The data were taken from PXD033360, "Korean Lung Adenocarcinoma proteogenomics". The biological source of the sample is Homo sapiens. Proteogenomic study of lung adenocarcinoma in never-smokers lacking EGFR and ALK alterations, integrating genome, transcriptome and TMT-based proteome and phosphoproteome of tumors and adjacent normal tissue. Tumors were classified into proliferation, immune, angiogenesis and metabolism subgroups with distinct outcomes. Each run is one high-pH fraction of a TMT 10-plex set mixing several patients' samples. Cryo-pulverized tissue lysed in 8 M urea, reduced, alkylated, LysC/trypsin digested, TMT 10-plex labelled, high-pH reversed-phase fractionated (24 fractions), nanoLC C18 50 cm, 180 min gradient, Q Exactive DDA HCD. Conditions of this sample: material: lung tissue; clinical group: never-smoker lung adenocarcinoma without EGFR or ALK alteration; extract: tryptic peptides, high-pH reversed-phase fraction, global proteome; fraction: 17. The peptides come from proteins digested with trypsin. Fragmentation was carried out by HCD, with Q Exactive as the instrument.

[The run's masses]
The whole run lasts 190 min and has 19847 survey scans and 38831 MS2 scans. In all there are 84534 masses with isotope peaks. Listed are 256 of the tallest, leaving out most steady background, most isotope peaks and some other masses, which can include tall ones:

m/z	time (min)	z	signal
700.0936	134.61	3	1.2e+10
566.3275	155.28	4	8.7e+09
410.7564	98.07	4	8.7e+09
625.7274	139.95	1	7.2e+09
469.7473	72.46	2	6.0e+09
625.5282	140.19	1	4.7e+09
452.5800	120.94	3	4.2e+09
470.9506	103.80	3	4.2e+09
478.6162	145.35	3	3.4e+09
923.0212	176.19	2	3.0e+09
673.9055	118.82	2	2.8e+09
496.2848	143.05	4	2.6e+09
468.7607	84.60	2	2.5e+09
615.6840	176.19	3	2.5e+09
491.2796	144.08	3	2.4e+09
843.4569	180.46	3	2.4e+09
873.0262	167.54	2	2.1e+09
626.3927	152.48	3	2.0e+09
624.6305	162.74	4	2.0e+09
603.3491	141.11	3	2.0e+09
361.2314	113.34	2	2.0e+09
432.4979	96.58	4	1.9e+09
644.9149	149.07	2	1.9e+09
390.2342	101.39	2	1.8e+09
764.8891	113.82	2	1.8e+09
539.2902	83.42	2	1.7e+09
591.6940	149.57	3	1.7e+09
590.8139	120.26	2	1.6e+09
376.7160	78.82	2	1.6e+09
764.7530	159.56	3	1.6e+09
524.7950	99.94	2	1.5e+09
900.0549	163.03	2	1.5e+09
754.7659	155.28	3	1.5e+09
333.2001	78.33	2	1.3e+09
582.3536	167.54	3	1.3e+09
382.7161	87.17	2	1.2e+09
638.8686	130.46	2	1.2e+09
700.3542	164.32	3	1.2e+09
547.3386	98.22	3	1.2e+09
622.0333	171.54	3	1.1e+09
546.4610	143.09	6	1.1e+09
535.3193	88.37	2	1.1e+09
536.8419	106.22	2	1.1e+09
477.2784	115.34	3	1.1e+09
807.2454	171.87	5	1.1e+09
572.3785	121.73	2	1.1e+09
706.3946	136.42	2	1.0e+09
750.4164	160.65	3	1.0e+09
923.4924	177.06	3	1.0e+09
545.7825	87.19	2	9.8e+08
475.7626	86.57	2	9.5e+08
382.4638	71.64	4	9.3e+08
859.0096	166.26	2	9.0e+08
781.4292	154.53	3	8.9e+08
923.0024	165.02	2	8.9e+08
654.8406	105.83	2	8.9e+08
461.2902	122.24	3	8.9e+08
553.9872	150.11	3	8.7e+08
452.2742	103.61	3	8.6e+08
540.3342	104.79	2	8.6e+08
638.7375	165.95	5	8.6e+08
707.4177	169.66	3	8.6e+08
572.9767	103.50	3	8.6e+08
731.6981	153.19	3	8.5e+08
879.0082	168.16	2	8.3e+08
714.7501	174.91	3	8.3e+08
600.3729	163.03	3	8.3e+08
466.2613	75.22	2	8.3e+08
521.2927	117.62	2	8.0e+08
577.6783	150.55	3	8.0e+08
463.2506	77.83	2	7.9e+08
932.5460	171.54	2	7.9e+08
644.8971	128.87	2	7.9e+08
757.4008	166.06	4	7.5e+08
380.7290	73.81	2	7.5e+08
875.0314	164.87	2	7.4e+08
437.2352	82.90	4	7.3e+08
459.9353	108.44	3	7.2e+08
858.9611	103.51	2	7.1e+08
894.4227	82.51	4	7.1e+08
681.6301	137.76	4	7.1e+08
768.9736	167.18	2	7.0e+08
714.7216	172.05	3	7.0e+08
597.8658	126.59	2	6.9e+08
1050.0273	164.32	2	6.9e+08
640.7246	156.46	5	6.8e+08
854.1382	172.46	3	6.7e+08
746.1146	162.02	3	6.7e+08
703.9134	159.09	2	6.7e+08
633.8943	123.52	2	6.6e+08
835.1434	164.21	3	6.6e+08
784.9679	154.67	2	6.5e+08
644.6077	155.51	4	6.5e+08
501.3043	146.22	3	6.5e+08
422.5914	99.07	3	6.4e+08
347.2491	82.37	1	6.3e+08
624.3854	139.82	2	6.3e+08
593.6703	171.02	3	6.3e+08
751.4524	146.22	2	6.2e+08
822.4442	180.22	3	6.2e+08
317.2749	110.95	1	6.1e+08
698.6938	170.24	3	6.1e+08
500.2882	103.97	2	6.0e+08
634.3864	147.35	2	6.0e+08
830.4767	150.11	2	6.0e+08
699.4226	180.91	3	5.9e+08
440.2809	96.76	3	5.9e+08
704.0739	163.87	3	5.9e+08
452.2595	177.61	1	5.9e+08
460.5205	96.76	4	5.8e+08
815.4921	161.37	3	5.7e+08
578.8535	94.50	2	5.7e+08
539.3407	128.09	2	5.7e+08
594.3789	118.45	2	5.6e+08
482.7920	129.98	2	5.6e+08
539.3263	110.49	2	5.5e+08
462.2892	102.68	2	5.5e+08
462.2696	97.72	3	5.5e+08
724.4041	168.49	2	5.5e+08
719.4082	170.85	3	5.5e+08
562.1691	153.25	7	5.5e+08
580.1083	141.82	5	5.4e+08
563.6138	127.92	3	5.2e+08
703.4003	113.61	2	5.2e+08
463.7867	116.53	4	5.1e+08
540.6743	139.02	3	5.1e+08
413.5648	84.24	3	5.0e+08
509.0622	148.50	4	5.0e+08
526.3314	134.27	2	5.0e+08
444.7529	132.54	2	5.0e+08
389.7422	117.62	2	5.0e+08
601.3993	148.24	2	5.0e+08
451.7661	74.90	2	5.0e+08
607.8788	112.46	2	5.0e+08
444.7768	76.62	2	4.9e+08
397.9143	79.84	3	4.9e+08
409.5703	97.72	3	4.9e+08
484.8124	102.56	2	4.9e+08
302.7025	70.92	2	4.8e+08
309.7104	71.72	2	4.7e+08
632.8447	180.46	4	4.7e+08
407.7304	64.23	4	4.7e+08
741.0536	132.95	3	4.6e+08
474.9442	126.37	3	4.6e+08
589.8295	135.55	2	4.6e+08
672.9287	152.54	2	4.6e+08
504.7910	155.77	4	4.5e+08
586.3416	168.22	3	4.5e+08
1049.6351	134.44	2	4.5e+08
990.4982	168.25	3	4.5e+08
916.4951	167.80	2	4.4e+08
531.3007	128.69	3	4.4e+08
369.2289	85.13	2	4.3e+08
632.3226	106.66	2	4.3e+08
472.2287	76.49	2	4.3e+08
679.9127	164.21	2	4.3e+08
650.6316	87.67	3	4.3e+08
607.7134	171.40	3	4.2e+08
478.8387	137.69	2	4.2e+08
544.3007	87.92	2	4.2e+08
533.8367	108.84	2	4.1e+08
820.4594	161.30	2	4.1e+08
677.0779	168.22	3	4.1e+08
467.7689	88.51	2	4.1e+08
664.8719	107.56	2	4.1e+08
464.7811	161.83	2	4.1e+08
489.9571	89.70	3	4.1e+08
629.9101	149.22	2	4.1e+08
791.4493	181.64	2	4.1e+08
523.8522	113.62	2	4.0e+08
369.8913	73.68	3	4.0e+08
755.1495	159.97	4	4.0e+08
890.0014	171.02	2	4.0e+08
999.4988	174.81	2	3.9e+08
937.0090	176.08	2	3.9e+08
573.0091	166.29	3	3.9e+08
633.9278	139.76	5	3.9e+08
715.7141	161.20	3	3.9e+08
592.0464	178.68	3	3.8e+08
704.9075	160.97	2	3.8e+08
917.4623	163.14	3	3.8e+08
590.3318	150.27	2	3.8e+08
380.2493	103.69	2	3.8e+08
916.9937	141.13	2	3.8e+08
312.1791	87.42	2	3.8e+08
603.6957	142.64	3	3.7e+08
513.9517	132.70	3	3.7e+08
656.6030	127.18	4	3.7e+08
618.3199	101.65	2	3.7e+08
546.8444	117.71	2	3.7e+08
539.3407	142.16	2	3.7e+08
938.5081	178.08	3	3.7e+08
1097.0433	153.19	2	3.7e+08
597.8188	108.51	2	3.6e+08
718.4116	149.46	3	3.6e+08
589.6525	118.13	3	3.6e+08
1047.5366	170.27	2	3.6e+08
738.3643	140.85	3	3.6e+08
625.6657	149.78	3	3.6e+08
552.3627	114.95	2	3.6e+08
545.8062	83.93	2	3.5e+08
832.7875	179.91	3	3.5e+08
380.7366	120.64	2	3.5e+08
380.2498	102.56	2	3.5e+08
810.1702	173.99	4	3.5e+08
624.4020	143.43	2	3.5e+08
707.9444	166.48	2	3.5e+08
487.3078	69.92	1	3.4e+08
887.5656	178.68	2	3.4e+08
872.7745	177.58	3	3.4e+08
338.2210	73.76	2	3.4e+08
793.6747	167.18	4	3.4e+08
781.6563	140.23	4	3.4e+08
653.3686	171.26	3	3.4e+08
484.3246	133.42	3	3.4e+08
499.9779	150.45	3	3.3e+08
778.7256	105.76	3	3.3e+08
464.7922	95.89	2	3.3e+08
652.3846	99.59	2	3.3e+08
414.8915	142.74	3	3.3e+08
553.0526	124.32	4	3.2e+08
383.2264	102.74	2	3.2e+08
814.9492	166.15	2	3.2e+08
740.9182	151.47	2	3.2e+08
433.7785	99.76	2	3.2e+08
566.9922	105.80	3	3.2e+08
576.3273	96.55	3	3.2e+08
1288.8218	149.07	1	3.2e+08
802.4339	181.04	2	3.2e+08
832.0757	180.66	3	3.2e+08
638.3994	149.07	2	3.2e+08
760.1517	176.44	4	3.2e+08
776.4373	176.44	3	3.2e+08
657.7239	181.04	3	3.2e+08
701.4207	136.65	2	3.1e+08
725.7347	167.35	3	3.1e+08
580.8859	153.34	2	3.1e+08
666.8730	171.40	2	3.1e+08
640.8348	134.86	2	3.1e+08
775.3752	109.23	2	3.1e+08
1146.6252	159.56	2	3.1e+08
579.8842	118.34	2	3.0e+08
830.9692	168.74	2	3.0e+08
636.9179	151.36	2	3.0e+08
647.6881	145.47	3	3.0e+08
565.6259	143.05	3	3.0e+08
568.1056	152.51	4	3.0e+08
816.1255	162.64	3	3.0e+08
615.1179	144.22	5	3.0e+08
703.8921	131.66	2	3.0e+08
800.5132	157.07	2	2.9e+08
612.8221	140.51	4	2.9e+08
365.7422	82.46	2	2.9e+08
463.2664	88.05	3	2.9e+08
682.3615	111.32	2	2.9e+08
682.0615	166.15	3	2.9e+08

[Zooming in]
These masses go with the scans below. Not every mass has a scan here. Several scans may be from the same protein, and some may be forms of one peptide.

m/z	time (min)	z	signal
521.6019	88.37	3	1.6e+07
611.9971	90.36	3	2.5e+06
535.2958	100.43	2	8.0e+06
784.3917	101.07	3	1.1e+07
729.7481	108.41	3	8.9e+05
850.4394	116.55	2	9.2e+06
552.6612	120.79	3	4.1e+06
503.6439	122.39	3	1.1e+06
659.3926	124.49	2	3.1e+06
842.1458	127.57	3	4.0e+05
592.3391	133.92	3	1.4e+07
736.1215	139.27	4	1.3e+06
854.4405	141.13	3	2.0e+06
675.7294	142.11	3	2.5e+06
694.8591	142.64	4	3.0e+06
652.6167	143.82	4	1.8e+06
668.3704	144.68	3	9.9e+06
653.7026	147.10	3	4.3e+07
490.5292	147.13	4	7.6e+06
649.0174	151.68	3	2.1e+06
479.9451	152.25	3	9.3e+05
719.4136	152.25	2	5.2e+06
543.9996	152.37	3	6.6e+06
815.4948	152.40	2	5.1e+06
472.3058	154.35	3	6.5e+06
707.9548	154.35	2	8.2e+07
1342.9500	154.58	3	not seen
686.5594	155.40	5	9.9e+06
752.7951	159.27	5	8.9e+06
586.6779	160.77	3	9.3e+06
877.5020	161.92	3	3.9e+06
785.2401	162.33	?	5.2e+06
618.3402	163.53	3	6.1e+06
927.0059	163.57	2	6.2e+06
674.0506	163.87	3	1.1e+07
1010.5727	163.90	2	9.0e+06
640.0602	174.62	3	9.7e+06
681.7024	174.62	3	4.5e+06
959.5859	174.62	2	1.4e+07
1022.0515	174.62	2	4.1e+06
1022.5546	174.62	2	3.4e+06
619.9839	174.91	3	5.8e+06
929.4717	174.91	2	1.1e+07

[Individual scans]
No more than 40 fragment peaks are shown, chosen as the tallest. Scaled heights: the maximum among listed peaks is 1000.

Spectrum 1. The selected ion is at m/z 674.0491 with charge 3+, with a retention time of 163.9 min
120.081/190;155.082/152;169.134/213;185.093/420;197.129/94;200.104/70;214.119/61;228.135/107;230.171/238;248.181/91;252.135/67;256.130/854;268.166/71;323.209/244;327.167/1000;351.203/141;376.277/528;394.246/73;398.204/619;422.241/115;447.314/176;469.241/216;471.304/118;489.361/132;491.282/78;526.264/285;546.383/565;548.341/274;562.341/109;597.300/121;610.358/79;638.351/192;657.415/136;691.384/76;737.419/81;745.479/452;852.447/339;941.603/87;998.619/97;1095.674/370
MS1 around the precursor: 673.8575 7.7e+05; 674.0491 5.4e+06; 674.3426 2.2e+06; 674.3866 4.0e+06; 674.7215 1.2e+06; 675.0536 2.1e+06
Best candidate: [Acetyl]-AAAAAAGAASGLPGPVAQGLK[TMT6plex] [high]
Matched peaks:
y1 376.28
y2 489.36
y3 546.38
y5 745.48
y7 941.60
y7²⁺ 471.30
y8 998.62
y9 1095.67
y9²⁺ 548.34
b2 185.09
b3 256.13
b4 327.17
b5 398.20
b6 469.24
b7 526.26
b8 597.30
y4-NH3 657.42
a3 228.14
int PG 155.08
int PV-CO 169.13
int PV 197.13
int AQ 200.10
int AAA 214.12
int PGP 252.14
int GLP 268.17
int PGPV 351.20
int PGPVA 422.24
cleaved tag 230.17

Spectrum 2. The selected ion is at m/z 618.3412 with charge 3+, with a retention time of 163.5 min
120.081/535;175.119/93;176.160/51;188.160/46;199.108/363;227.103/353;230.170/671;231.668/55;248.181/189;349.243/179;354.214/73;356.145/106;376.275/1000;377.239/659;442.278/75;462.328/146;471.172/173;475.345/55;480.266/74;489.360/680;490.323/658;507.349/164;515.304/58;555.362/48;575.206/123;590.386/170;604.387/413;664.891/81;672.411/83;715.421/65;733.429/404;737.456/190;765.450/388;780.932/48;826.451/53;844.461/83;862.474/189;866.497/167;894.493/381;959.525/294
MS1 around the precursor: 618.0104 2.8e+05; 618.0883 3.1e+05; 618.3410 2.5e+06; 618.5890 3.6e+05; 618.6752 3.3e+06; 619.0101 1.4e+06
Best candidate: [TMT6plex]-FIQFEPEEDIK[TMT6plex] [high]
Matched peaks:
y1 376.28
y2 489.36
y3 604.39
y4 733.43
y5 862.47
y6 959.53
y6²⁺ 480.27
b1 377.24
b2 490.32
b4 765.45
b5 894.49
y4-H2O 715.42
y5-H2O 844.46
a1 349.24
a2 462.33
a3 590.39
a4 737.46
a5 866.50
int EP-CO 199.11
int EP 227.10
int EPE 356.15
int PEED 471.17
imm F 120.08
cleaved tag 230.17

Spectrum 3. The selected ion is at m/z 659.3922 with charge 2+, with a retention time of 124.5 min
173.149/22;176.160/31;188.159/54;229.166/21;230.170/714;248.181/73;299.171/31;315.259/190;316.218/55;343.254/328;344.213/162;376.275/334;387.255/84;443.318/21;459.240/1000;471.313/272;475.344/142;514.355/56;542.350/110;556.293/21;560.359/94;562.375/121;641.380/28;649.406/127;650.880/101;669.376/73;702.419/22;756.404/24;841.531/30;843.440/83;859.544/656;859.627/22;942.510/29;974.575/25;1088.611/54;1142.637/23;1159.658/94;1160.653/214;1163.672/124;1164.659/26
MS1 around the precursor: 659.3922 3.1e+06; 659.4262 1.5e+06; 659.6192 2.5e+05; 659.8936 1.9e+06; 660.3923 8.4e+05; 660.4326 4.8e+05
Best candidate: [TMT6plex]-NDPLSSVK[TMT6plex] [high]
Matched peaks:
y1 376.28
y2 475.34
y3 562.38
y4 649.41
y6 859.54
y7 974.58
b1 344.21
b2 459.24
b3 556.29
b4 669.38
b5 756.40
b6 843.44
b7 942.51
y6-H2O 841.53
a1 316.22
a4 641.38
parent-NH3²⁺ 650.88
cleaved tag 230.17

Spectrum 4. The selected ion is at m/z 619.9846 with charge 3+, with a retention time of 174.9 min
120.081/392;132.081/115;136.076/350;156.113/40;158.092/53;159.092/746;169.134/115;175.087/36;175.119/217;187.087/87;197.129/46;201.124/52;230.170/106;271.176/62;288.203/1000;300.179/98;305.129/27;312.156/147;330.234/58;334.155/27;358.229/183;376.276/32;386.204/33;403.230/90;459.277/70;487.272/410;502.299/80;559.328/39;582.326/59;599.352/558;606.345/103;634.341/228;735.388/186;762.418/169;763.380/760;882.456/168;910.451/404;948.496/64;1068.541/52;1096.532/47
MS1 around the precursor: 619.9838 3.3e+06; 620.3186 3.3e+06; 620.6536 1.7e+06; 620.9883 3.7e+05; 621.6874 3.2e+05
Best candidate: [TMT6plex]-QEFEFWYPVDLR [high]
Matched peaks:
y1 175.12
y2 288.20
y3 403.23
y4 502.30
y5 599.35
y5²⁺ 300.18
y6 762.42
y7 948.50
b1 358.23
b2 487.27
b3 634.34
b4 763.38
b5 910.45
b6 1096.53
y1-NH3 158.09
y2-NH3 271.18
y3-NH3 386.20
y5-NH3 582.33
a1 330.23
a2 459.28
a3 606.35
a4 735.39
a5 882.46
a6 1068.54
int PV-CO 169.13
int PV 197.13
int PVD 312.16
int FW 334.16
imm F 120.08
imm Y 136.08
imm W 159.09
cleaved tag 230.17

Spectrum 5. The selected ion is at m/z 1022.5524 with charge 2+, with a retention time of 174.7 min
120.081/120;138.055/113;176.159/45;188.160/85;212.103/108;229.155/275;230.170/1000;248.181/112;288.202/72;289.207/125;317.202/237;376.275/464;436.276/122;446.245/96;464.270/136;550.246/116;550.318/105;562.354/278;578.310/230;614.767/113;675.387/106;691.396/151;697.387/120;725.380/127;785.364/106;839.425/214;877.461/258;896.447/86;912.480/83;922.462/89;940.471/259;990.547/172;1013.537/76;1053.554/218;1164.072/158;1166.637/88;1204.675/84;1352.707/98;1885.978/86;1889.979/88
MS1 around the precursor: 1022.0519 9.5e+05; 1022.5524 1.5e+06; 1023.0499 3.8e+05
Best candidate: [TMT6plex]-SFNFNTLLGEEWK[TMT6plex] isolated at M+1 [high]
Matched peaks:
y1 376.28
y2 562.35
y3 691.40
y5 877.46
y6 990.55
y8 1204.68
b1 317.20
b2 464.27
b3 578.31
b4 725.38
b5 839.43
b6 940.47
b7 1053.55
b8 1166.64
b10 1352.71
b6-H2O 922.46
a1 289.21
a2 436.28
a3 550.32
a4 697.39
a6 912.48
parent-NH3²⁺ 1013.54
imm F 120.08
cleaved tag 230.17

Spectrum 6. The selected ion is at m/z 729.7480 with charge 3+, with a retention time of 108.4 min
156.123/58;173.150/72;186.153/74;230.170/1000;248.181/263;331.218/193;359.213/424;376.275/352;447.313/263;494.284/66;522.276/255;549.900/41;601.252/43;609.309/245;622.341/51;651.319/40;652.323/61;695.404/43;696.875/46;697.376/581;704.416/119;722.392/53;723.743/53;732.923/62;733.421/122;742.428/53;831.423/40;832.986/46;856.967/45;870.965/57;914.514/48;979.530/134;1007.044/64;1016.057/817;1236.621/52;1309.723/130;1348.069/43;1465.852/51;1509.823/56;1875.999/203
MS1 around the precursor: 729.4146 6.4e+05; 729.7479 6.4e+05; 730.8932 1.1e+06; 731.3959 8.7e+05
Best candidate: [TMT6plex]-EYSIGTGSTK[TMT6plex]QEAK[TMT6plex] isolated at M+1 [high]
Matched peaks:
y1 376.28
y2 447.31
y4 704.42
y10²⁺ 732.92
y12²⁺ 832.99
y13²⁺ 914.51
b1 359.21
b2 522.28
b3 609.31
b4 722.39
y9-H2O²⁺ 695.40
a1 331.22
a2 494.28
parent-NH3³⁺ 723.74
cleaved tag 230.17
y10²⁺ isotope 733.42

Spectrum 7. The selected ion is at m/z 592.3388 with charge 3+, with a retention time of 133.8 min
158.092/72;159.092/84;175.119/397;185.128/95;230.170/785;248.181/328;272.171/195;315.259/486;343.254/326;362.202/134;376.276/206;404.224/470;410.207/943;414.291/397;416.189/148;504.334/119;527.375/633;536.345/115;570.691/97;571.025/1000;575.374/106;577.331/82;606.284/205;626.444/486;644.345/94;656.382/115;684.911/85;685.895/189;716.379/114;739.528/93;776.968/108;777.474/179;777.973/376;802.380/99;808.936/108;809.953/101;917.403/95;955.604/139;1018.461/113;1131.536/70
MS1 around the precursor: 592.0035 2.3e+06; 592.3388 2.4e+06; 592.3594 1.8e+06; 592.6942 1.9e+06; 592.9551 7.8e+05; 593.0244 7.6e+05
Best candidate: [TMT6plex]-IALVITDGRSDTQR isolated at M+1 [high]
Matched peaks:
y1 175.12
y3 404.22
y5 606.28
y7²⁺ 410.21
y13²⁺ 716.38
b1 343.25
b2 414.29
b3 527.38
b4 626.44
b5 739.53
b7 955.60
b11²⁺ 685.90
y1-NH3 158.09
y7-NH3 802.38
y8-NH3 917.40
y9-NH3 1018.46
y10-NH3 1131.54
a1 315.26
int AL 185.13
int DGRS 416.19
cleaved tag 230.17

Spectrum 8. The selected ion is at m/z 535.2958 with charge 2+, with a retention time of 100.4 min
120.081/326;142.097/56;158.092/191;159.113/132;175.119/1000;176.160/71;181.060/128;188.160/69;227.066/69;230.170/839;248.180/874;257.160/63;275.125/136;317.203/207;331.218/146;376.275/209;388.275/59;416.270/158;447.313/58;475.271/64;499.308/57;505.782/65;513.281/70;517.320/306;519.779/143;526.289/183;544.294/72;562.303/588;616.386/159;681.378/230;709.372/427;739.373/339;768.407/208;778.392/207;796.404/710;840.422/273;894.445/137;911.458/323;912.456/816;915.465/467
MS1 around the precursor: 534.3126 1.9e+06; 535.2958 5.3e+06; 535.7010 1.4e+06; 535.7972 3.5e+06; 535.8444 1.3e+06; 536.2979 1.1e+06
Best candidate: [TMT6plex]-TGSSFSVR [high]
Matched peaks:
y1 175.12
y7 739.37
b1 331.22
b3 475.27
b4 562.30
b5 709.37
b6 796.40
y1-NH3 158.09
y2-NH3 257.16
b4-H2O 544.29
b6-H2O 778.39
a5 681.38
a6 768.41
parent-H2O²⁺ 526.29
imm F 120.08
cleaved tag 230.17

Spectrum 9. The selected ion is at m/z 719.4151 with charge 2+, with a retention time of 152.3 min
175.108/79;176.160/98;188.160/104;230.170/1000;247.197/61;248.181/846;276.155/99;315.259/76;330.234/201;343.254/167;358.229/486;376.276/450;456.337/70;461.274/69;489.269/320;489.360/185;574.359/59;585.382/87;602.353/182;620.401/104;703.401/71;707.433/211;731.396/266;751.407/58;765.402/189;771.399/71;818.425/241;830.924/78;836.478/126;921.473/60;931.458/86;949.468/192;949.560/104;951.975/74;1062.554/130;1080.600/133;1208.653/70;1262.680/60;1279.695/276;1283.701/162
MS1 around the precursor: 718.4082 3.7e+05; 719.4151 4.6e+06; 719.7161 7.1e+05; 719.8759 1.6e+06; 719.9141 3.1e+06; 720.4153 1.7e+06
Best candidate: [TMT6plex]-IDLC[Carbamidomethyl]SMLK[TMT6plex] [high]
Matched peaks:
y1 376.28
y2 489.36
y3 620.40
y4 707.43
b1 343.25
b4 731.40
b5 818.43
b6 949.47
b7 1062.55
b6-H2O 931.46
a1 315.26
a4 703.40
a6 921.47
cleaved tag 230.17

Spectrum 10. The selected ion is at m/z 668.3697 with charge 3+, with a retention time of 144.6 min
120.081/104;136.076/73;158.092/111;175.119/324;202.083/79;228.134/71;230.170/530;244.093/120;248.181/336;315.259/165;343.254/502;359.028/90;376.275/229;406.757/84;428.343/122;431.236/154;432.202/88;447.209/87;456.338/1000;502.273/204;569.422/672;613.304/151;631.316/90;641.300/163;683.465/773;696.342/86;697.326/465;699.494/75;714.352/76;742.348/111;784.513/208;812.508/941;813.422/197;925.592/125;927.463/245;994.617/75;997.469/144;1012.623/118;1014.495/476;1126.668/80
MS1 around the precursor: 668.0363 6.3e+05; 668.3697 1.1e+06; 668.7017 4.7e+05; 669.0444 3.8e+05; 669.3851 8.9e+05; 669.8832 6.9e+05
Best candidate: [TMT6plex]-LIINELSNVM[Oxidation]EANAAR [fairly high]
Matched peaks:
y1 175.12
y4 431.24
y5 502.27
y6 631.32
b1 343.25
b2 456.34
b3 569.42
b4 683.47
b5 812.51
b6 925.59
b7 1012.62
b8 1126.67
y1-NH3 158.09
y6-H2O 613.30
y7-CH4SO 714.35
y8-CH4SO 813.42
y9-CH4SO 927.46
y10-CH4SO 1014.50
b7-H2O 994.62
a1 315.26
a2 428.34
a5 784.51
int SN 202.08
int IN 228.13
int NE 244.09
cleaved tag 230.17

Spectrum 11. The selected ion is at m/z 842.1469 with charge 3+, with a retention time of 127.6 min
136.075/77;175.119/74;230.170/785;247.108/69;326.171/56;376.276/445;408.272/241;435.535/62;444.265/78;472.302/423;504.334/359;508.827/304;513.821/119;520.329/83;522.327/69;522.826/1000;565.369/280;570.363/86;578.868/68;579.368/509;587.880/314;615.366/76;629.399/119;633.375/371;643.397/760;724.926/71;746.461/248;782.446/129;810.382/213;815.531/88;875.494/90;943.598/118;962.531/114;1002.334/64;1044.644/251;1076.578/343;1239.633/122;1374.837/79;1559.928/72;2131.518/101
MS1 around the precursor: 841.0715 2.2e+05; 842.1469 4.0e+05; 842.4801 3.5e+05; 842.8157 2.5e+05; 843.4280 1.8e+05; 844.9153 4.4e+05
Best candidate: [TMT6plex]-K[TMT6plex]VEQTIQYNSELEQK[TMT6plex] [high]
Matched peaks:
y1 376.28
y2 504.33
y3 633.38
y4 746.46
y5 875.49
y6 962.53
y7 1076.58
y8 1239.63
b3 815.53
b3²⁺ 408.27
b4 943.60
b4²⁺ 472.30
b5 1044.64
b5²⁺ 522.83
b6²⁺ 579.37
b7²⁺ 643.40
b8²⁺ 724.93
y3-H2O 615.37
b5-H2O²⁺ 513.82
b6-H2O²⁺ 570.36
imm Y 136.08
cleaved tag 230.17

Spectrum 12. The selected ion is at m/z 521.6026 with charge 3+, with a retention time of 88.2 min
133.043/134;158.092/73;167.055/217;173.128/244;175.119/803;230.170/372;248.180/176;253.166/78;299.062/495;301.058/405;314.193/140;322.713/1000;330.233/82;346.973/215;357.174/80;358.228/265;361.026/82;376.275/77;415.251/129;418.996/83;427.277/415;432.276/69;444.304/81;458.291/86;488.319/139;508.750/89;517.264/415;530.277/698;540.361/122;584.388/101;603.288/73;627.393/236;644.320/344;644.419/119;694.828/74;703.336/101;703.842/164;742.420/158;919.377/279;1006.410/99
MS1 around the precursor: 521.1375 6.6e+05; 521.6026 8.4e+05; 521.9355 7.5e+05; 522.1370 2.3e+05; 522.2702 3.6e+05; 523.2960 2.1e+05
Best candidate: [TMT6plex]-QGDNC[Carbamidomethyl]DSIIRR [high]
Matched peaks:
y1 175.12
y3 444.30
y5 644.42
y5²⁺ 322.71
y8²⁺ 517.26
y10²⁺ 603.29
b1 358.23
b2 415.25
b3 530.28
b4 644.32
b6 919.38
b7 1006.41
y1-NH3 158.09
y2-NH3 314.19
y3-NH3 427.28
y4-NH3 540.36
y5-NH3 627.39
y6-NH3 742.42
y8-NH3²⁺ 508.75
a1 330.23
imm C(cam) 133.04
cleaved tag 230.17

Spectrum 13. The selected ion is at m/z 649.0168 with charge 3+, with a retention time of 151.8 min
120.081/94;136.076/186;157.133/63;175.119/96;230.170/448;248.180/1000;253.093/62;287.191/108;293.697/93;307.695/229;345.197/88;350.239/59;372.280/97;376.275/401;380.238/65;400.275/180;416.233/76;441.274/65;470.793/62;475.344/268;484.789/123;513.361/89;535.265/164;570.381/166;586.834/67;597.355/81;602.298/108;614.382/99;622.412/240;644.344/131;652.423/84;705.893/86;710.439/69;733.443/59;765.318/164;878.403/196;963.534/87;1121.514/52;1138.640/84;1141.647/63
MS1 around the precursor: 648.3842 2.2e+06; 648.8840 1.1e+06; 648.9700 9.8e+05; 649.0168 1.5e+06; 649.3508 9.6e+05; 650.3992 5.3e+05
Best candidate: [TMT6plex]-RVEIPGSVLDDLC[Carbamidomethyl]SR [high]
Matched peaks:
y1 175.12
y4 535.27
y6 765.32
y7 878.40
y10 1121.51
b3 614.38
b3²⁺ 307.70
b6²⁺ 441.27
b7²⁺ 484.79
b11²⁺ 705.89
b3-NH3 597.36
b4-NH3 710.44
cleaved tag 230.17

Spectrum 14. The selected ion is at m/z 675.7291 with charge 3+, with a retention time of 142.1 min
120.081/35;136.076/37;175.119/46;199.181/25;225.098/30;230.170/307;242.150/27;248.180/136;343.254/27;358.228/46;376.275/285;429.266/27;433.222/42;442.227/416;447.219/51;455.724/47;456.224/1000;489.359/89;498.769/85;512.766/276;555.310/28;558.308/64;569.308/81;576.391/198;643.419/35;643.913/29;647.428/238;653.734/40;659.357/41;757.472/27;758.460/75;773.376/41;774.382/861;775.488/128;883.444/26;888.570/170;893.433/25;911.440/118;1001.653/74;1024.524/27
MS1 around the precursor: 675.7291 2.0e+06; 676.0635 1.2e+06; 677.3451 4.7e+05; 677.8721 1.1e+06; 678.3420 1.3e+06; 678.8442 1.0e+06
Best candidate: [TMT6plex]-QAETDHLILQASLK[TMT6plex] [high]
Matched peaks:
y1 376.28
y2 489.36
y3 576.39
y4 647.43
y5 775.49
y6 888.57
y7 1001.65
b1 358.23
b2 429.27
b3 558.31
b4 659.36
b5 774.38
b6 911.44
b6²⁺ 456.22
b7 1024.52
b7²⁺ 512.77
b8²⁺ 569.31
y5-H2O 757.47
y5-NH3 758.46
b6-H2O 893.43
b6-H2O²⁺ 447.22
a6 883.44
int LQ 242.15
cleaved tag 230.17

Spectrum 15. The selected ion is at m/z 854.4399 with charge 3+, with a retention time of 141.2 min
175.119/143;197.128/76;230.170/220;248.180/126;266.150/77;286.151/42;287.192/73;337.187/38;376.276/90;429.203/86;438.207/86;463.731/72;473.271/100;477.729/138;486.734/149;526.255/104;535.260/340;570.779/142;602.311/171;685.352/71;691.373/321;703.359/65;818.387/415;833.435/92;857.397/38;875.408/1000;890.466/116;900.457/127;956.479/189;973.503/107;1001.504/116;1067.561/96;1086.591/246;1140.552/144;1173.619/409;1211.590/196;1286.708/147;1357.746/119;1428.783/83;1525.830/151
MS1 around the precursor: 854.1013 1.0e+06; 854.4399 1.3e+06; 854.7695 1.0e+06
Best candidate: [TMT6plex]-GWETDGPPAALSIM[Oxidation]AQSTSIQR [fairly high]
Matched peaks:
y1 175.12
y6 691.37
y8 890.47
b1 287.19
b2 473.27
b3 602.31
b4 703.36
b5 818.39
b6 875.41
b9 1140.55
b10 1211.59
y2-NH3 286.15
y6-H2O²⁺ 337.19
y9-CH4SO 973.50
y10-CH4SO 1086.59
y11-CH4SO 1173.62
y12-CH4SO 1286.71
y13-CH4SO 1357.75
y14-CH4SO 1428.78
y15-CH4SO 1525.83
b4-H2O 685.35
b6-H2O 857.40
int PPA 266.15
cleaved tag 230.17

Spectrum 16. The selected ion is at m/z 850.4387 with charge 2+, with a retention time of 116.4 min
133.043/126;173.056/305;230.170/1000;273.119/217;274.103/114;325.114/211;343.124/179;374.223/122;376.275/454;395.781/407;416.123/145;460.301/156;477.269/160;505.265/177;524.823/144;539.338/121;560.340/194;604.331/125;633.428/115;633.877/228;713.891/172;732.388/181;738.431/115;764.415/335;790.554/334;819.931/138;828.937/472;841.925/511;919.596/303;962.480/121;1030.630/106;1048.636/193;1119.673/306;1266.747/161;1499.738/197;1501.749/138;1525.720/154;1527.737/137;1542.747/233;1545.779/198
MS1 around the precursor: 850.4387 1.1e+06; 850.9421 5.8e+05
Best candidate: unassigned

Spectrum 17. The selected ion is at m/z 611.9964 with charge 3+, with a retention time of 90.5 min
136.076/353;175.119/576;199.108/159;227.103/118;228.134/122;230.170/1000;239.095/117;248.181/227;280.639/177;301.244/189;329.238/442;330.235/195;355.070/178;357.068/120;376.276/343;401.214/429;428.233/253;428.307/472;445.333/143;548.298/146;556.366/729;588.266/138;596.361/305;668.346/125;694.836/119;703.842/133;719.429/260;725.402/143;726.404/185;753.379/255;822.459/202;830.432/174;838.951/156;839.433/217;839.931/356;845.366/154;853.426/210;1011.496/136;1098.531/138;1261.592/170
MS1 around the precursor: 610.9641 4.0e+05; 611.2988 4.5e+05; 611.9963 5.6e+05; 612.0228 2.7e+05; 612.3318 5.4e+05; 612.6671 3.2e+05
Best candidate: [TMT6plex]-VVQYSGTGQQRPER [fairly high]
Matched peaks:
y1 175.12
y3 401.21
y12²⁺ 703.84
y13²⁺ 753.38
b1 329.24
b2 428.31
b3 556.37
b4 719.43
b13²⁺ 830.43
y5-NH3 668.35
y7-NH3 853.43
y9-NH3 1011.50
y10-NH3 1098.53
y11-NH3 1261.59
y12-H2O²⁺ 694.84
a1 301.24
int PE-CO 199.11
int PE 227.10
int VQ 228.13
imm Y 136.08
cleaved tag 230.17

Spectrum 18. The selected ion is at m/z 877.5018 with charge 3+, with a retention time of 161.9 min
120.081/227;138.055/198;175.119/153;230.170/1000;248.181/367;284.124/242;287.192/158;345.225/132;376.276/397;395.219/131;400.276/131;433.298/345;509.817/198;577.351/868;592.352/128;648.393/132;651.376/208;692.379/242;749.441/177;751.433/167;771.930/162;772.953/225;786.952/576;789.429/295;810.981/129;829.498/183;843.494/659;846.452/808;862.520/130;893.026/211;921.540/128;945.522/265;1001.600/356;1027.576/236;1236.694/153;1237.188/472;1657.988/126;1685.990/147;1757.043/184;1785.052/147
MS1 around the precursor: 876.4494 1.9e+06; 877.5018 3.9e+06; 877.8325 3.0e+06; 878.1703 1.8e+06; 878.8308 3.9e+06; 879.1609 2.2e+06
Best candidate: [TMT6plex]-GLTFTLRPGEVTALVGPN[Deamidated]GSGK[TMT6plex] [high]
Matched peaks:
y1 376.28
y2 433.30
y4 577.35
y5 692.38
y6 789.43
y6²⁺ 395.22
y7 846.45
y8 945.52
b1 287.19
b2 400.28
b4 648.39
b5 749.44
b6 862.52
b7²⁺ 509.82
b10²⁺ 651.38
b12²⁺ 751.43
b13²⁺ 786.95
b14 1685.99
b14²⁺ 843.49
b15 1785.05
b15²⁺ 893.03
b16²⁺ 921.54
b18²⁺ 1027.58
b7-NH3 1001.60
a14 1657.99
a15 1757.04
int PGE 284.12
imm F 120.08
cleaved tag 230.17

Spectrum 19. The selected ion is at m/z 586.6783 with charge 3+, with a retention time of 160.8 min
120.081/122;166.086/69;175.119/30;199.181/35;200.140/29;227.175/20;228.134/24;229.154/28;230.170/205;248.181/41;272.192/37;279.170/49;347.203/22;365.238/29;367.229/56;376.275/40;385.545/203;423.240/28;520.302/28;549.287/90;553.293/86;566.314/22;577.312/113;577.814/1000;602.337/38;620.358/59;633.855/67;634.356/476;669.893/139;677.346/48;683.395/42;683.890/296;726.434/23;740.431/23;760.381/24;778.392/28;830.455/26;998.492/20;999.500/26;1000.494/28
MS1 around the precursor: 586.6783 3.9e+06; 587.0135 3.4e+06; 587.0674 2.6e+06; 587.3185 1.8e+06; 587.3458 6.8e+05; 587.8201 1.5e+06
Best candidate: [TMT6plex]-HADK[TMT6plex]EDLVILF [high]
Matched peaks:
y1 166.09
y2 279.17
b1 367.23
b3 553.29
b5²⁺ 520.30
b6²⁺ 577.81
b7²⁺ 634.36
b8²⁺ 683.89
b9²⁺ 740.43
int IL-CO 199.18
int IL 227.18
int DK[TMT6plex]E 602.34
imm F 120.08
cleaved tag 230.17

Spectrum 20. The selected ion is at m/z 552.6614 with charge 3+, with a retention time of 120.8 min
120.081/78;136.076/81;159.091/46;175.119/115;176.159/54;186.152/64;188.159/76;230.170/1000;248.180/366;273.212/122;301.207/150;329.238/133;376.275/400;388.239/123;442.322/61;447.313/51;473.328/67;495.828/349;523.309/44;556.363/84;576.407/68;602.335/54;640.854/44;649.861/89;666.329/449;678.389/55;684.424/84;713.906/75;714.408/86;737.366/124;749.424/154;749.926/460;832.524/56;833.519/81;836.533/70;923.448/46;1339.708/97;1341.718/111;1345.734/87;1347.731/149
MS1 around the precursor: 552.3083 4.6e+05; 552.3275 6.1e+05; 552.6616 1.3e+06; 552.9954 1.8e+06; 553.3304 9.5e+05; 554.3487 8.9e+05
Best candidate: [TMT6plex]-ASYDAWK[TMT6plex]K[TMT6plex] [high]
Matched peaks:
y1 376.28
y4²⁺ 495.83
y7²⁺ 678.39
b1 301.21
b2 388.24
b4 666.33
b5 737.37
b6 923.45
b7²⁺ 640.85
a1 273.21
a3 523.31
imm Y 136.08
imm W 159.09
cleaved tag 230.17

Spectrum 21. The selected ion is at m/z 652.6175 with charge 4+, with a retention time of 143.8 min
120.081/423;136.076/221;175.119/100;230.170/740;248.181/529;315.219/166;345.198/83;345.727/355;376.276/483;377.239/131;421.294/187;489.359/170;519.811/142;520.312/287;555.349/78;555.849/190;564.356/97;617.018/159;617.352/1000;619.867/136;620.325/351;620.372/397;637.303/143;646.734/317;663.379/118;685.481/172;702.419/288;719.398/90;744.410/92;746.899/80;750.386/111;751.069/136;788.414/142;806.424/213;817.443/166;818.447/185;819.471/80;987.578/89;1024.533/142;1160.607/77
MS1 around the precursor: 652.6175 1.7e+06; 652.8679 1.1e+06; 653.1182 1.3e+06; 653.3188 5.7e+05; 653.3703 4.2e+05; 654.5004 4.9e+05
Best candidate: [TMT6plex]-FQDVSFAYPNRPDRPVLK[TMT6plex] [high]
Matched peaks:
y1 376.28
y2 489.36
y4 685.48
y5²⁺ 421.29
y15³⁺ 663.38
y17³⁺ 744.41
b1 377.24
b3 620.33
b4 719.40
b5 806.42
b7 1024.53
y10-NH3²⁺ 702.42
y12-NH3²⁺ 819.47
b5-H2O 788.41
imm F 120.08
imm Y 136.08
cleaved tag 230.17

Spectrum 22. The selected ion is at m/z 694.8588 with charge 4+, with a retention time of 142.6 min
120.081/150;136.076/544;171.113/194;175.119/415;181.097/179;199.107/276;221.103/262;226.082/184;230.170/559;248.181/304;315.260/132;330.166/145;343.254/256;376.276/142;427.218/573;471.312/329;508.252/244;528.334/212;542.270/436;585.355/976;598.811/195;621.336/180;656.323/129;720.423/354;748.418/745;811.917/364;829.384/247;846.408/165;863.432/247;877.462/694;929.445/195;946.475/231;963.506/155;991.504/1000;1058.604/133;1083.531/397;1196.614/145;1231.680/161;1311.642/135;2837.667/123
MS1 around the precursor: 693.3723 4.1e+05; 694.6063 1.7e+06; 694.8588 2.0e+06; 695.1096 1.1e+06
Best candidate: [TMT6plex]-IQGGYENVPTIDIHM[Oxidation]NQIGFER [fairly high]
Matched peaks:
y1 175.12
y4 508.25
y5 621.34
y7 863.43
b1 343.25
b2 471.31
b3 528.33
b4 585.36
b5 748.42
b6 877.46
b7 991.50
y7-NH3 846.41
y8-CH4SO 946.48
y9-CH4SO 1083.53
y10-CH4SO 1196.61
y11-CH4SO 1311.64
a1 315.26
a5 720.42
a7 963.51
int IG 171.11
int PT-H2O 181.10
int PT 199.11
int TID 330.17
int PTID 427.22
imm F 120.08
imm Y 136.08
cleaved tag 230.17

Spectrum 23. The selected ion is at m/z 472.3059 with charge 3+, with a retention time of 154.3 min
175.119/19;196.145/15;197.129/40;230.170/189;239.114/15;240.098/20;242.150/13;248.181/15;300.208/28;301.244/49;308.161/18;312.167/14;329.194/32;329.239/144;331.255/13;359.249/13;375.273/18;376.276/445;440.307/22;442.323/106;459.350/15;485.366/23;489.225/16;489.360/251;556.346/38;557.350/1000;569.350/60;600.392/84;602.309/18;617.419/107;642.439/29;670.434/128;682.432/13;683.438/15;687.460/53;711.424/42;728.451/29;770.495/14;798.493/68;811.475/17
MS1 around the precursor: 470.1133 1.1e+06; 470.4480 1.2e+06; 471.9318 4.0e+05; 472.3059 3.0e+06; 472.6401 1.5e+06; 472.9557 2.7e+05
Best candidate: [TMT6plex]-VLDLQQIK[TMT6plex] [high]
Matched peaks:
y1 376.28
y2 489.36
y3 617.42
b1 329.24
b2 442.32
b3 557.35
b4 670.43
b5 798.49
y1-NH3 359.25
y3-NH3 600.39
y4-NH3 728.45
a1 301.24
a4 642.44
a5 770.50
int LQ 242.15
cleaved tag 230.17

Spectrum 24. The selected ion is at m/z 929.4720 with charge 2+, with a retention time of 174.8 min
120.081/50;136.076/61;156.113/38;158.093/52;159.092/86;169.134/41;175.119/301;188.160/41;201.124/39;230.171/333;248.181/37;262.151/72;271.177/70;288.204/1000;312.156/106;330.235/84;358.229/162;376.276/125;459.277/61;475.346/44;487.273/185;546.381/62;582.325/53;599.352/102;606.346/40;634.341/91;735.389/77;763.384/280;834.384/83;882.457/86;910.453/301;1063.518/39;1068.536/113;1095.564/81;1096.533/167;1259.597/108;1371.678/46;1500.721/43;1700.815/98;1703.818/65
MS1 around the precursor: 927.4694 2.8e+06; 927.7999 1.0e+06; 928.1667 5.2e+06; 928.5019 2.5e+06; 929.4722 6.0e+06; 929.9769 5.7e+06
The same neutral mass as scan 4, at another charge and at about the same time. Recurring here: scan 4's b2, b3, b4, b5, b6, y1, y2 and y5.
Best candidate: [TMT6plex]-QEFEFWYPVDLR [high]
Matched peaks:
y1 175.12
y2 288.20
y5 599.35
y8 1095.56
y10 1371.68
y11 1500.72
b1 358.23
b2 487.27
b3 634.34
b4 763.38
b5 910.45
b6 1096.53
b7 1259.60
y1-NH3 158.09
y2-NH3 271.18
y5-NH3 582.33
a1 330.24
a2 459.28
a3 606.35
a4 735.39
a5 882.46
a6 1068.54
int PVD 312.16
imm F 120.08
imm Y 136.08
imm W 159.09
cleaved tag 230.17

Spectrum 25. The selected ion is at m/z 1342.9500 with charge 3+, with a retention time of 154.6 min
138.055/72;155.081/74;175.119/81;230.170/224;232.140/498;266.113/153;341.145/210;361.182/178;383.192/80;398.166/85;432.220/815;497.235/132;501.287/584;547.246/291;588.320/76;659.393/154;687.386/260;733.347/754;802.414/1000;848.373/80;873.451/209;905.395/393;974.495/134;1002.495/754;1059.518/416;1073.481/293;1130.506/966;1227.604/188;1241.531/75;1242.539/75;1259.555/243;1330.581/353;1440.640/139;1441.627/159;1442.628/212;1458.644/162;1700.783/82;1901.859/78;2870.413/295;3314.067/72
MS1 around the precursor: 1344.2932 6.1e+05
Best candidate: [TMT6plex]-VGDSVDAEGPAGDSVDAEGPLGDNIQAEGPAGDSVDAEGR isolated at M+2 [fairly high]
Matched peaks:
y1 175.12
y2 232.14
y3 361.18
y4 432.22
y5 547.25
y7 733.35
y8 848.37
y9 905.40
y11 1073.48
y12 1130.51
y13 1259.56
y14 1330.58
y15 1458.64
b3 501.29
b4 588.32
b5 687.39
b6 802.41
b7 873.45
b8 1002.50
b9 1059.52
b11 1227.60
b16 1700.78
y13-H2O 1241.53
y15-H2O 1440.64
y15-NH3 1441.63
a5 659.39
a8 974.50
int GP 155.08
int PAGD 341.15
int PLGD 383.19
int PLGDN 497.24
cleaved tag 230.17
y13-H2O isotope 1242.54
y15-NH3 isotope 1442.63

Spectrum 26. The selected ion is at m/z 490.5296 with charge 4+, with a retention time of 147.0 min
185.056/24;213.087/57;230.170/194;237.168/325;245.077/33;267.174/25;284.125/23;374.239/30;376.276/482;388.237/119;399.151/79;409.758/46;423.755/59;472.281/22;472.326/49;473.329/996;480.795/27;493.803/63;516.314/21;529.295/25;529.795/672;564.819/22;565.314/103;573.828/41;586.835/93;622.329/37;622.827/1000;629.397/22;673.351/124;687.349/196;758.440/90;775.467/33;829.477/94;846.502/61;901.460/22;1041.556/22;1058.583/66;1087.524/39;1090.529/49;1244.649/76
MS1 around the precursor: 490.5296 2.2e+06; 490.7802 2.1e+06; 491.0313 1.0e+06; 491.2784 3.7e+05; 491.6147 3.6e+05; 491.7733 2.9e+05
Best candidate: [TMT6plex]-FRLEAPDADELPK[TMT6plex] [high]
Matched peaks:
y1 376.28
y2 473.33
y2²⁺ 237.17
b2²⁺ 267.17
b4 775.47
b4²⁺ 388.24
b5 846.50
b5²⁺ 423.76
b6²⁺ 472.28
b7 1058.58
b7²⁺ 529.80
b8²⁺ 565.31
b9 1244.65
b9²⁺ 622.83
b10²⁺ 687.35
b2-NH3 516.31
b3-NH3 629.40
b4-NH3 758.44
b5-NH3 829.48
b7-NH3 1041.56
int PD 213.09
int DE 245.08
int APD 284.13
int PDAD 399.15
cleaved tag 230.17

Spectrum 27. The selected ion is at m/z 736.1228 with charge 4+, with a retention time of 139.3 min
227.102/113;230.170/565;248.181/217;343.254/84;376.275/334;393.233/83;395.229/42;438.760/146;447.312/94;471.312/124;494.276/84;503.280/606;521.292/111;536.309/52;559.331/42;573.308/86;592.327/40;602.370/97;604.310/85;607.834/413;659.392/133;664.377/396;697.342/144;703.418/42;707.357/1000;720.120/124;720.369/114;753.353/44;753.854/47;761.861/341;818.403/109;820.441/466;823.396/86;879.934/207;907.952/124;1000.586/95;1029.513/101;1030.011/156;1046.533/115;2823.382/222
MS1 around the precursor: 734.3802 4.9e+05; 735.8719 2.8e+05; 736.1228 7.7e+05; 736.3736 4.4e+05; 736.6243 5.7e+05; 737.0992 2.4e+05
Best candidate: [TMT6plex]-YQADIPEM[Oxidation]LLEGESDEREQSK[TMT6plex] [fairly high]
Matched peaks:
y1 376.28
y5²⁺ 438.76
y6²⁺ 503.28
y8²⁺ 604.31
y10²⁺ 697.34
y11²⁺ 761.86
y12²⁺ 818.40
b1 393.23
b2 521.29
b3 592.33
b4 707.36
b5 820.44
b7 1046.53
y6-H2O²⁺ 494.28
y11-NH3²⁺ 753.35
b7-NH3 1029.51
parent-CH4SO⁴⁺ 720.12
int PE 227.10
cleaved tag 230.17
parent-CH4SO⁴⁺ isotope 720.37
y11-NH3²⁺ isotope 753.85

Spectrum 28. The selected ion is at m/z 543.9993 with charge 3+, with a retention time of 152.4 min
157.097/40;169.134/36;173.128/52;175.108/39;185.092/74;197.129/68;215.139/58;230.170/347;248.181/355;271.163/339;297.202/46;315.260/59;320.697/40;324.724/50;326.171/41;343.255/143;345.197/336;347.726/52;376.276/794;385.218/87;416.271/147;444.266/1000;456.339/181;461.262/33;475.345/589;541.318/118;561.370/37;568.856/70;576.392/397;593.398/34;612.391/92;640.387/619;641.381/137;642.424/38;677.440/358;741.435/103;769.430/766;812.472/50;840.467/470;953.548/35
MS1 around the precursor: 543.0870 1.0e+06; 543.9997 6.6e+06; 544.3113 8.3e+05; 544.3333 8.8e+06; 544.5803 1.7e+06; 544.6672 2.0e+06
Best candidate: [TMT6plex]-DVPVEALTTVK[TMT6plex] [high]
Matched peaks:
y1 376.28
y2 475.35
y3 576.39
y4 677.44
b1 345.20
b2 444.27
b3 541.32
b4 640.39
b5 769.43
b6 840.47
b7 953.55
a2 416.27
a4 612.39
a5 741.44
a6 812.47
int VP-CO 169.13
int VP 197.13
int LT 215.14
int PVE 326.17
cleaved tag 230.17

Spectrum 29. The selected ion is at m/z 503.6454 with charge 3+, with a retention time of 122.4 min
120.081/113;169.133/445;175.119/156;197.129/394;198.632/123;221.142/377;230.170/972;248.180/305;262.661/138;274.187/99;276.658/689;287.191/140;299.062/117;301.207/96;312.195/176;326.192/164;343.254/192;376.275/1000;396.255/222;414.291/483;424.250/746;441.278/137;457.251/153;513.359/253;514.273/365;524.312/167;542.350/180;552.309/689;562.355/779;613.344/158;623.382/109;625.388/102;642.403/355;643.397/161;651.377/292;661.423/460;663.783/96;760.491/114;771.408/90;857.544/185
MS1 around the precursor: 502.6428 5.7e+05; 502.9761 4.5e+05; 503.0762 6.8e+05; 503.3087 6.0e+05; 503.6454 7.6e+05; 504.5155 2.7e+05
Best candidate: [TMT6plex]-GHQVPVVWK[TMT6plex] isolated at M+1 [high]
Matched peaks:
y1 376.28
y2 562.36
y3 661.42
y4 760.49
y5 857.54
b1 287.19
b2 424.25
b3 552.31
b3²⁺ 276.66
b4 651.38
b4²⁺ 326.19
a2 396.26
a3 524.31
a4 623.38
int VP-CO 169.13
int VP 197.13
cleaved tag 230.17

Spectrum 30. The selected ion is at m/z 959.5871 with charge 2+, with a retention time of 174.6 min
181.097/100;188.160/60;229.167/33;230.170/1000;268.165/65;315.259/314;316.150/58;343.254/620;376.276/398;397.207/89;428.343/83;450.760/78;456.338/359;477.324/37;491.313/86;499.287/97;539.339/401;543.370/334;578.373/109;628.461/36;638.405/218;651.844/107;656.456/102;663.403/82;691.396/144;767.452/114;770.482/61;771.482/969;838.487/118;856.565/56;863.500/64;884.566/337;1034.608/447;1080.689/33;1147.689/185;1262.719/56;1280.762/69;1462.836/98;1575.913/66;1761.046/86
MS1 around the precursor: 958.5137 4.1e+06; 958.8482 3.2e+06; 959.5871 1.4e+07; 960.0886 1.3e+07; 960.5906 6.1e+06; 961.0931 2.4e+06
Best candidate: [TMT6plex]-IISLDLPVAEVYK[TMT6plex] [high]
Matched peaks:
y1 376.28
y2 539.34
y3 638.41
y4 767.45
y5 838.49
y7 1034.61
y8 1147.69
y9 1262.72
y11 1462.84
y12 1575.91
b1 343.25
b2 456.34
b3 543.37
b4 656.46
b5 771.48
b6 884.57
b8 1080.69
b10 1280.76
a1 315.26
a2 428.34
a4 628.46
a6 856.57
int PVA 268.17
int SLD 316.15
int PVAE 397.21
cleaved tag 230.17

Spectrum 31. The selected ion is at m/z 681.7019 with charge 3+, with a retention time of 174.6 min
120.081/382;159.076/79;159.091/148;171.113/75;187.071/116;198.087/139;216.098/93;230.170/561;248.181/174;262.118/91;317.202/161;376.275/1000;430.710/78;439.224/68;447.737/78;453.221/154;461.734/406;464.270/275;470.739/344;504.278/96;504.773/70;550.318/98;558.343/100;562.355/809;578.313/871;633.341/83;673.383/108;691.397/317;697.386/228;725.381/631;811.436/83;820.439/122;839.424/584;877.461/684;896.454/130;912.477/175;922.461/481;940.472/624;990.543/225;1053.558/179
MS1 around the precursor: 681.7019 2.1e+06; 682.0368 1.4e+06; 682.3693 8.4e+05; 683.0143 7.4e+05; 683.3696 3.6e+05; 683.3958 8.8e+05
Best candidate: [TMT6plex]-SFNFNTLLGEEWK[TMT6plex] [high]
Matched peaks:
y1 376.28
y2 562.36
y3 691.40
y4 820.44
y5 877.46
y6 990.54
b1 317.20
b2 464.27
b3 578.31
b4 725.38
b5 839.42
b6 940.47
b7 1053.56
y3-H2O 673.38
b6-H2O 922.46
a3 550.32
a4 697.39
a6 912.48
int GE-CO 159.08
int LG 171.11
int GE 187.07
int NT-H2O 198.09
int NT 216.10
int FN 262.12
imm F 120.08
imm W 159.09
cleaved tag 230.17

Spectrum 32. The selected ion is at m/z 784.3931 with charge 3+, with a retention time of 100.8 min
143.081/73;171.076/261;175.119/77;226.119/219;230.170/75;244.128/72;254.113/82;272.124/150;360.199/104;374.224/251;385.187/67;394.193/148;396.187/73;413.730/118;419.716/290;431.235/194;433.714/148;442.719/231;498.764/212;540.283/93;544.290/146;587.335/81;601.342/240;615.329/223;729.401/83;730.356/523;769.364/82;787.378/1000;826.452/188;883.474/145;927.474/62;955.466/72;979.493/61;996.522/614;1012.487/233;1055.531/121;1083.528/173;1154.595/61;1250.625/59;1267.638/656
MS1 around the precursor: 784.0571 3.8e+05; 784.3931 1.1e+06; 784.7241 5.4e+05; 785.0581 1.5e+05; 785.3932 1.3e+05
Best candidate: [TMT6plex]-GGEAEGGRPGDSTLEERTFR isolated at M+1 [low]
Matched peaks:
y1 175.12
b4 544.29
b6 730.36
b7 787.38
b7-H2O 769.36
b10-H2O²⁺ 540.28
b17-H2O²⁺ 955.47
cleaved tag 230.17

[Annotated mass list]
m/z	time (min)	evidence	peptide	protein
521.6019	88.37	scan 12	[TMT6plex]-QGDNC[Carbamidomethyl]DSIIRR	LARS1
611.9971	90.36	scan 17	[TMT6plex]-VVQYSGTGQQRPER	COL6A1
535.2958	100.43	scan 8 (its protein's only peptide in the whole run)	[TMT6plex]-TGSSFSVR	ACOT8 (rests on one peptide)
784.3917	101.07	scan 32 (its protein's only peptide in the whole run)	[TMT6plex]-GGEAEGGRPGDSTLEERTFR isolated at M+1 (uncertain)	DDN, if the peptide is right (rests on one peptide)
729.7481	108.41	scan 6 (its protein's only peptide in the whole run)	[TMT6plex]-EYSIGTGSTK[TMT6plex]QEAK[TMT6plex] isolated at M+1	EIF2AK2 (rests on one peptide)
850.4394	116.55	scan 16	unknown	-
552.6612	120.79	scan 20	[TMT6plex]-ASYDAWK[TMT6plex]K[TMT6plex]	UBR4
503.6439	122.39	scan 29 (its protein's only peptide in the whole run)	[TMT6plex]-GHQVPVVWK[TMT6plex] isolated at M+1	ITIH5 (rests on one peptide)
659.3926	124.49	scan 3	[TMT6plex]-NDPLSSVK[TMT6plex]	GCC2
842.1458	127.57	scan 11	[TMT6plex]-K[TMT6plex]VEQTIQYNSELEQK[TMT6plex]	GCC2
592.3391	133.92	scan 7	[TMT6plex]-IALVITDGRSDTQR isolated at M+1	COL6A1
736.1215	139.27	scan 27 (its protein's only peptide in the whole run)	[TMT6plex]-YQADIPEM[Oxidation]LLEGESDEREQSK[TMT6plex]	MTA3 (rests on one peptide)
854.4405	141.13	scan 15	[TMT6plex]-GWETDGPPAALSIM[Oxidation]AQSTSIQR	UBR4
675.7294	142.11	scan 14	[TMT6plex]-QAETDHLILQASLK[TMT6plex]	GCC2
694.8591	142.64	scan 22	[TMT6plex]-IQGGYENVPTIDIHM[Oxidation]NQIGFER	PLOD1
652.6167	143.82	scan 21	[TMT6plex]-FQDVSFAYPNRPDRPVLK[TMT6plex]	TAP2
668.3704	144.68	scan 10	[TMT6plex]-LIINELSNVM[Oxidation]EANAAR	IPO9
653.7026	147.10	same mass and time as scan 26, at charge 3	[TMT6plex]-FRLEAPDADELPK[TMT6plex]	ACO2
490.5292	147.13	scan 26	[TMT6plex]-FRLEAPDADELPK[TMT6plex]	ACO2
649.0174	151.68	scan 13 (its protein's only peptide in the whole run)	[TMT6plex]-RVEIPGSVLDDLC[Carbamidomethyl]SR	DCP2 (rests on one peptide)
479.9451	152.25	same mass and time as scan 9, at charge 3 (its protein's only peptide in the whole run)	[TMT6plex]-IDLC[Carbamidomethyl]SMLK[TMT6plex]	AKAP7 (rests on one peptide)
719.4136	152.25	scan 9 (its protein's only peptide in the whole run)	[TMT6plex]-IDLC[Carbamidomethyl]SMLK[TMT6plex]	AKAP7 (rests on one peptide)
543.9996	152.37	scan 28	[TMT6plex]-DVPVEALTTVK[TMT6plex]	UBR4
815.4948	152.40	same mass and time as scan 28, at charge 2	[TMT6plex]-DVPVEALTTVK[TMT6plex]	UBR4
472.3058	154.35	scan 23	[TMT6plex]-VLDLQQIK[TMT6plex]	PSMD13
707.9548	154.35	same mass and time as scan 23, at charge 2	[TMT6plex]-VLDLQQIK[TMT6plex]	PSMD13
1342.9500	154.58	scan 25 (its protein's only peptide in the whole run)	[TMT6plex]-VGDSVDAEGPAGDSVDAEGPLGDNIQAEGPAGDSVDAEGR isolated at M+2	CLIC6 (rests on one peptide)
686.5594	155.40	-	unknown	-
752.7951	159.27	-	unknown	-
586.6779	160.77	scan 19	[TMT6plex]-HADK[TMT6plex]EDLVILF	PLOD1
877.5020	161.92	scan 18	[TMT6plex]-GLTFTLRPGEVTALVGPN[Deamidated]GSGK[TMT6plex]	TAP2 (or a close relative)
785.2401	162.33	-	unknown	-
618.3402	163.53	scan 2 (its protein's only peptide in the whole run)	[TMT6plex]-FIQFEPEEDIK[TMT6plex]	UFSP2 (rests on one peptide)
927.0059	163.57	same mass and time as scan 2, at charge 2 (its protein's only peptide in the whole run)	[TMT6plex]-FIQFEPEEDIK[TMT6plex]	UFSP2 (rests on one peptide)
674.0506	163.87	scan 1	[Acetyl]-AAAAAAGAASGLPGPVAQGLK[TMT6plex]	IPO9
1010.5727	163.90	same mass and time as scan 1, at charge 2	[Acetyl]-AAAAAAGAASGLPGPVAQGLK[TMT6plex]	IPO9
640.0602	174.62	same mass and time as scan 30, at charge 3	[TMT6plex]-IISLDLPVAEVYK[TMT6plex]	UBR4
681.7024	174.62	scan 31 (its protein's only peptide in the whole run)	[TMT6plex]-SFNFNTLLGEEWK[TMT6plex]	C4orf33 (rests on one peptide)
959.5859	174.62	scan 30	[TMT6plex]-IISLDLPVAEVYK[TMT6plex]	UBR4
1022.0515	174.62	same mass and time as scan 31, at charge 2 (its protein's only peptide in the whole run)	[TMT6plex]-SFNFNTLLGEEWK[TMT6plex]	C4orf33 (rests on one peptide)
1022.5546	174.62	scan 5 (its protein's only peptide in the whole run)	[TMT6plex]-SFNFNTLLGEEWK[TMT6plex] isolated at M+1	C4orf33 (rests on one peptide)
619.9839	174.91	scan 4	[TMT6plex]-QEFEFWYPVDLR	LARS1
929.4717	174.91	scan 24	[TMT6plex]-QEFEFWYPVDLR	LARS1

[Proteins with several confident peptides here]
- Scans 1 and 10: 2 peptides of Importin-9 (IPO9, Q96P70). These scans cover residues 2-22 and 920-935 of its 1041 residues.
- Scans 3, 11 and 14: 3 peptides of GRIP and coiled-coil domain-containing protein 2 (GCC2, Q8IWJ2). These scans cover residues 630-644, 940-947 and 1237-1250 of its 1684 residues.
- Scans 4, 12 and 24: 2 peptides of Leucine--tRNA ligase, cytoplasmic (LARS1, Q9P2J5). These scans cover residues 660-671 and 1089-1099 of its 1176 residues.
- Scans 7 and 17: 2 peptides of Collagen alpha-1(VI) chain (COL6A1, P12109). These scans cover residues 723-736 and 875-888 of its 1028 residues.
- Scans 15, 20, 28 and 30: 4 peptides of E3 ubiquitin-protein ligase UBR4 (UBR4, Q5T4S7). These scans cover residues 499-520, 4036-4046, 4066-4073 and 4414-4426 of its 5183 residues.
- Scans 18 and 21: 2 peptides of Antigen peptide transporter 2 (TAP2, Q03519). These scans cover residues 470-509 of its 686 residues. 1 of the peptides could also come from a close relative.
- Scans 19 and 22: 2 peptides of Procollagen-lysine,2-oxoglutarate 5-dioxygenase 1 (PLOD1, Q02809). These scans cover residues 88-98 and 589-610 of its 727 residues.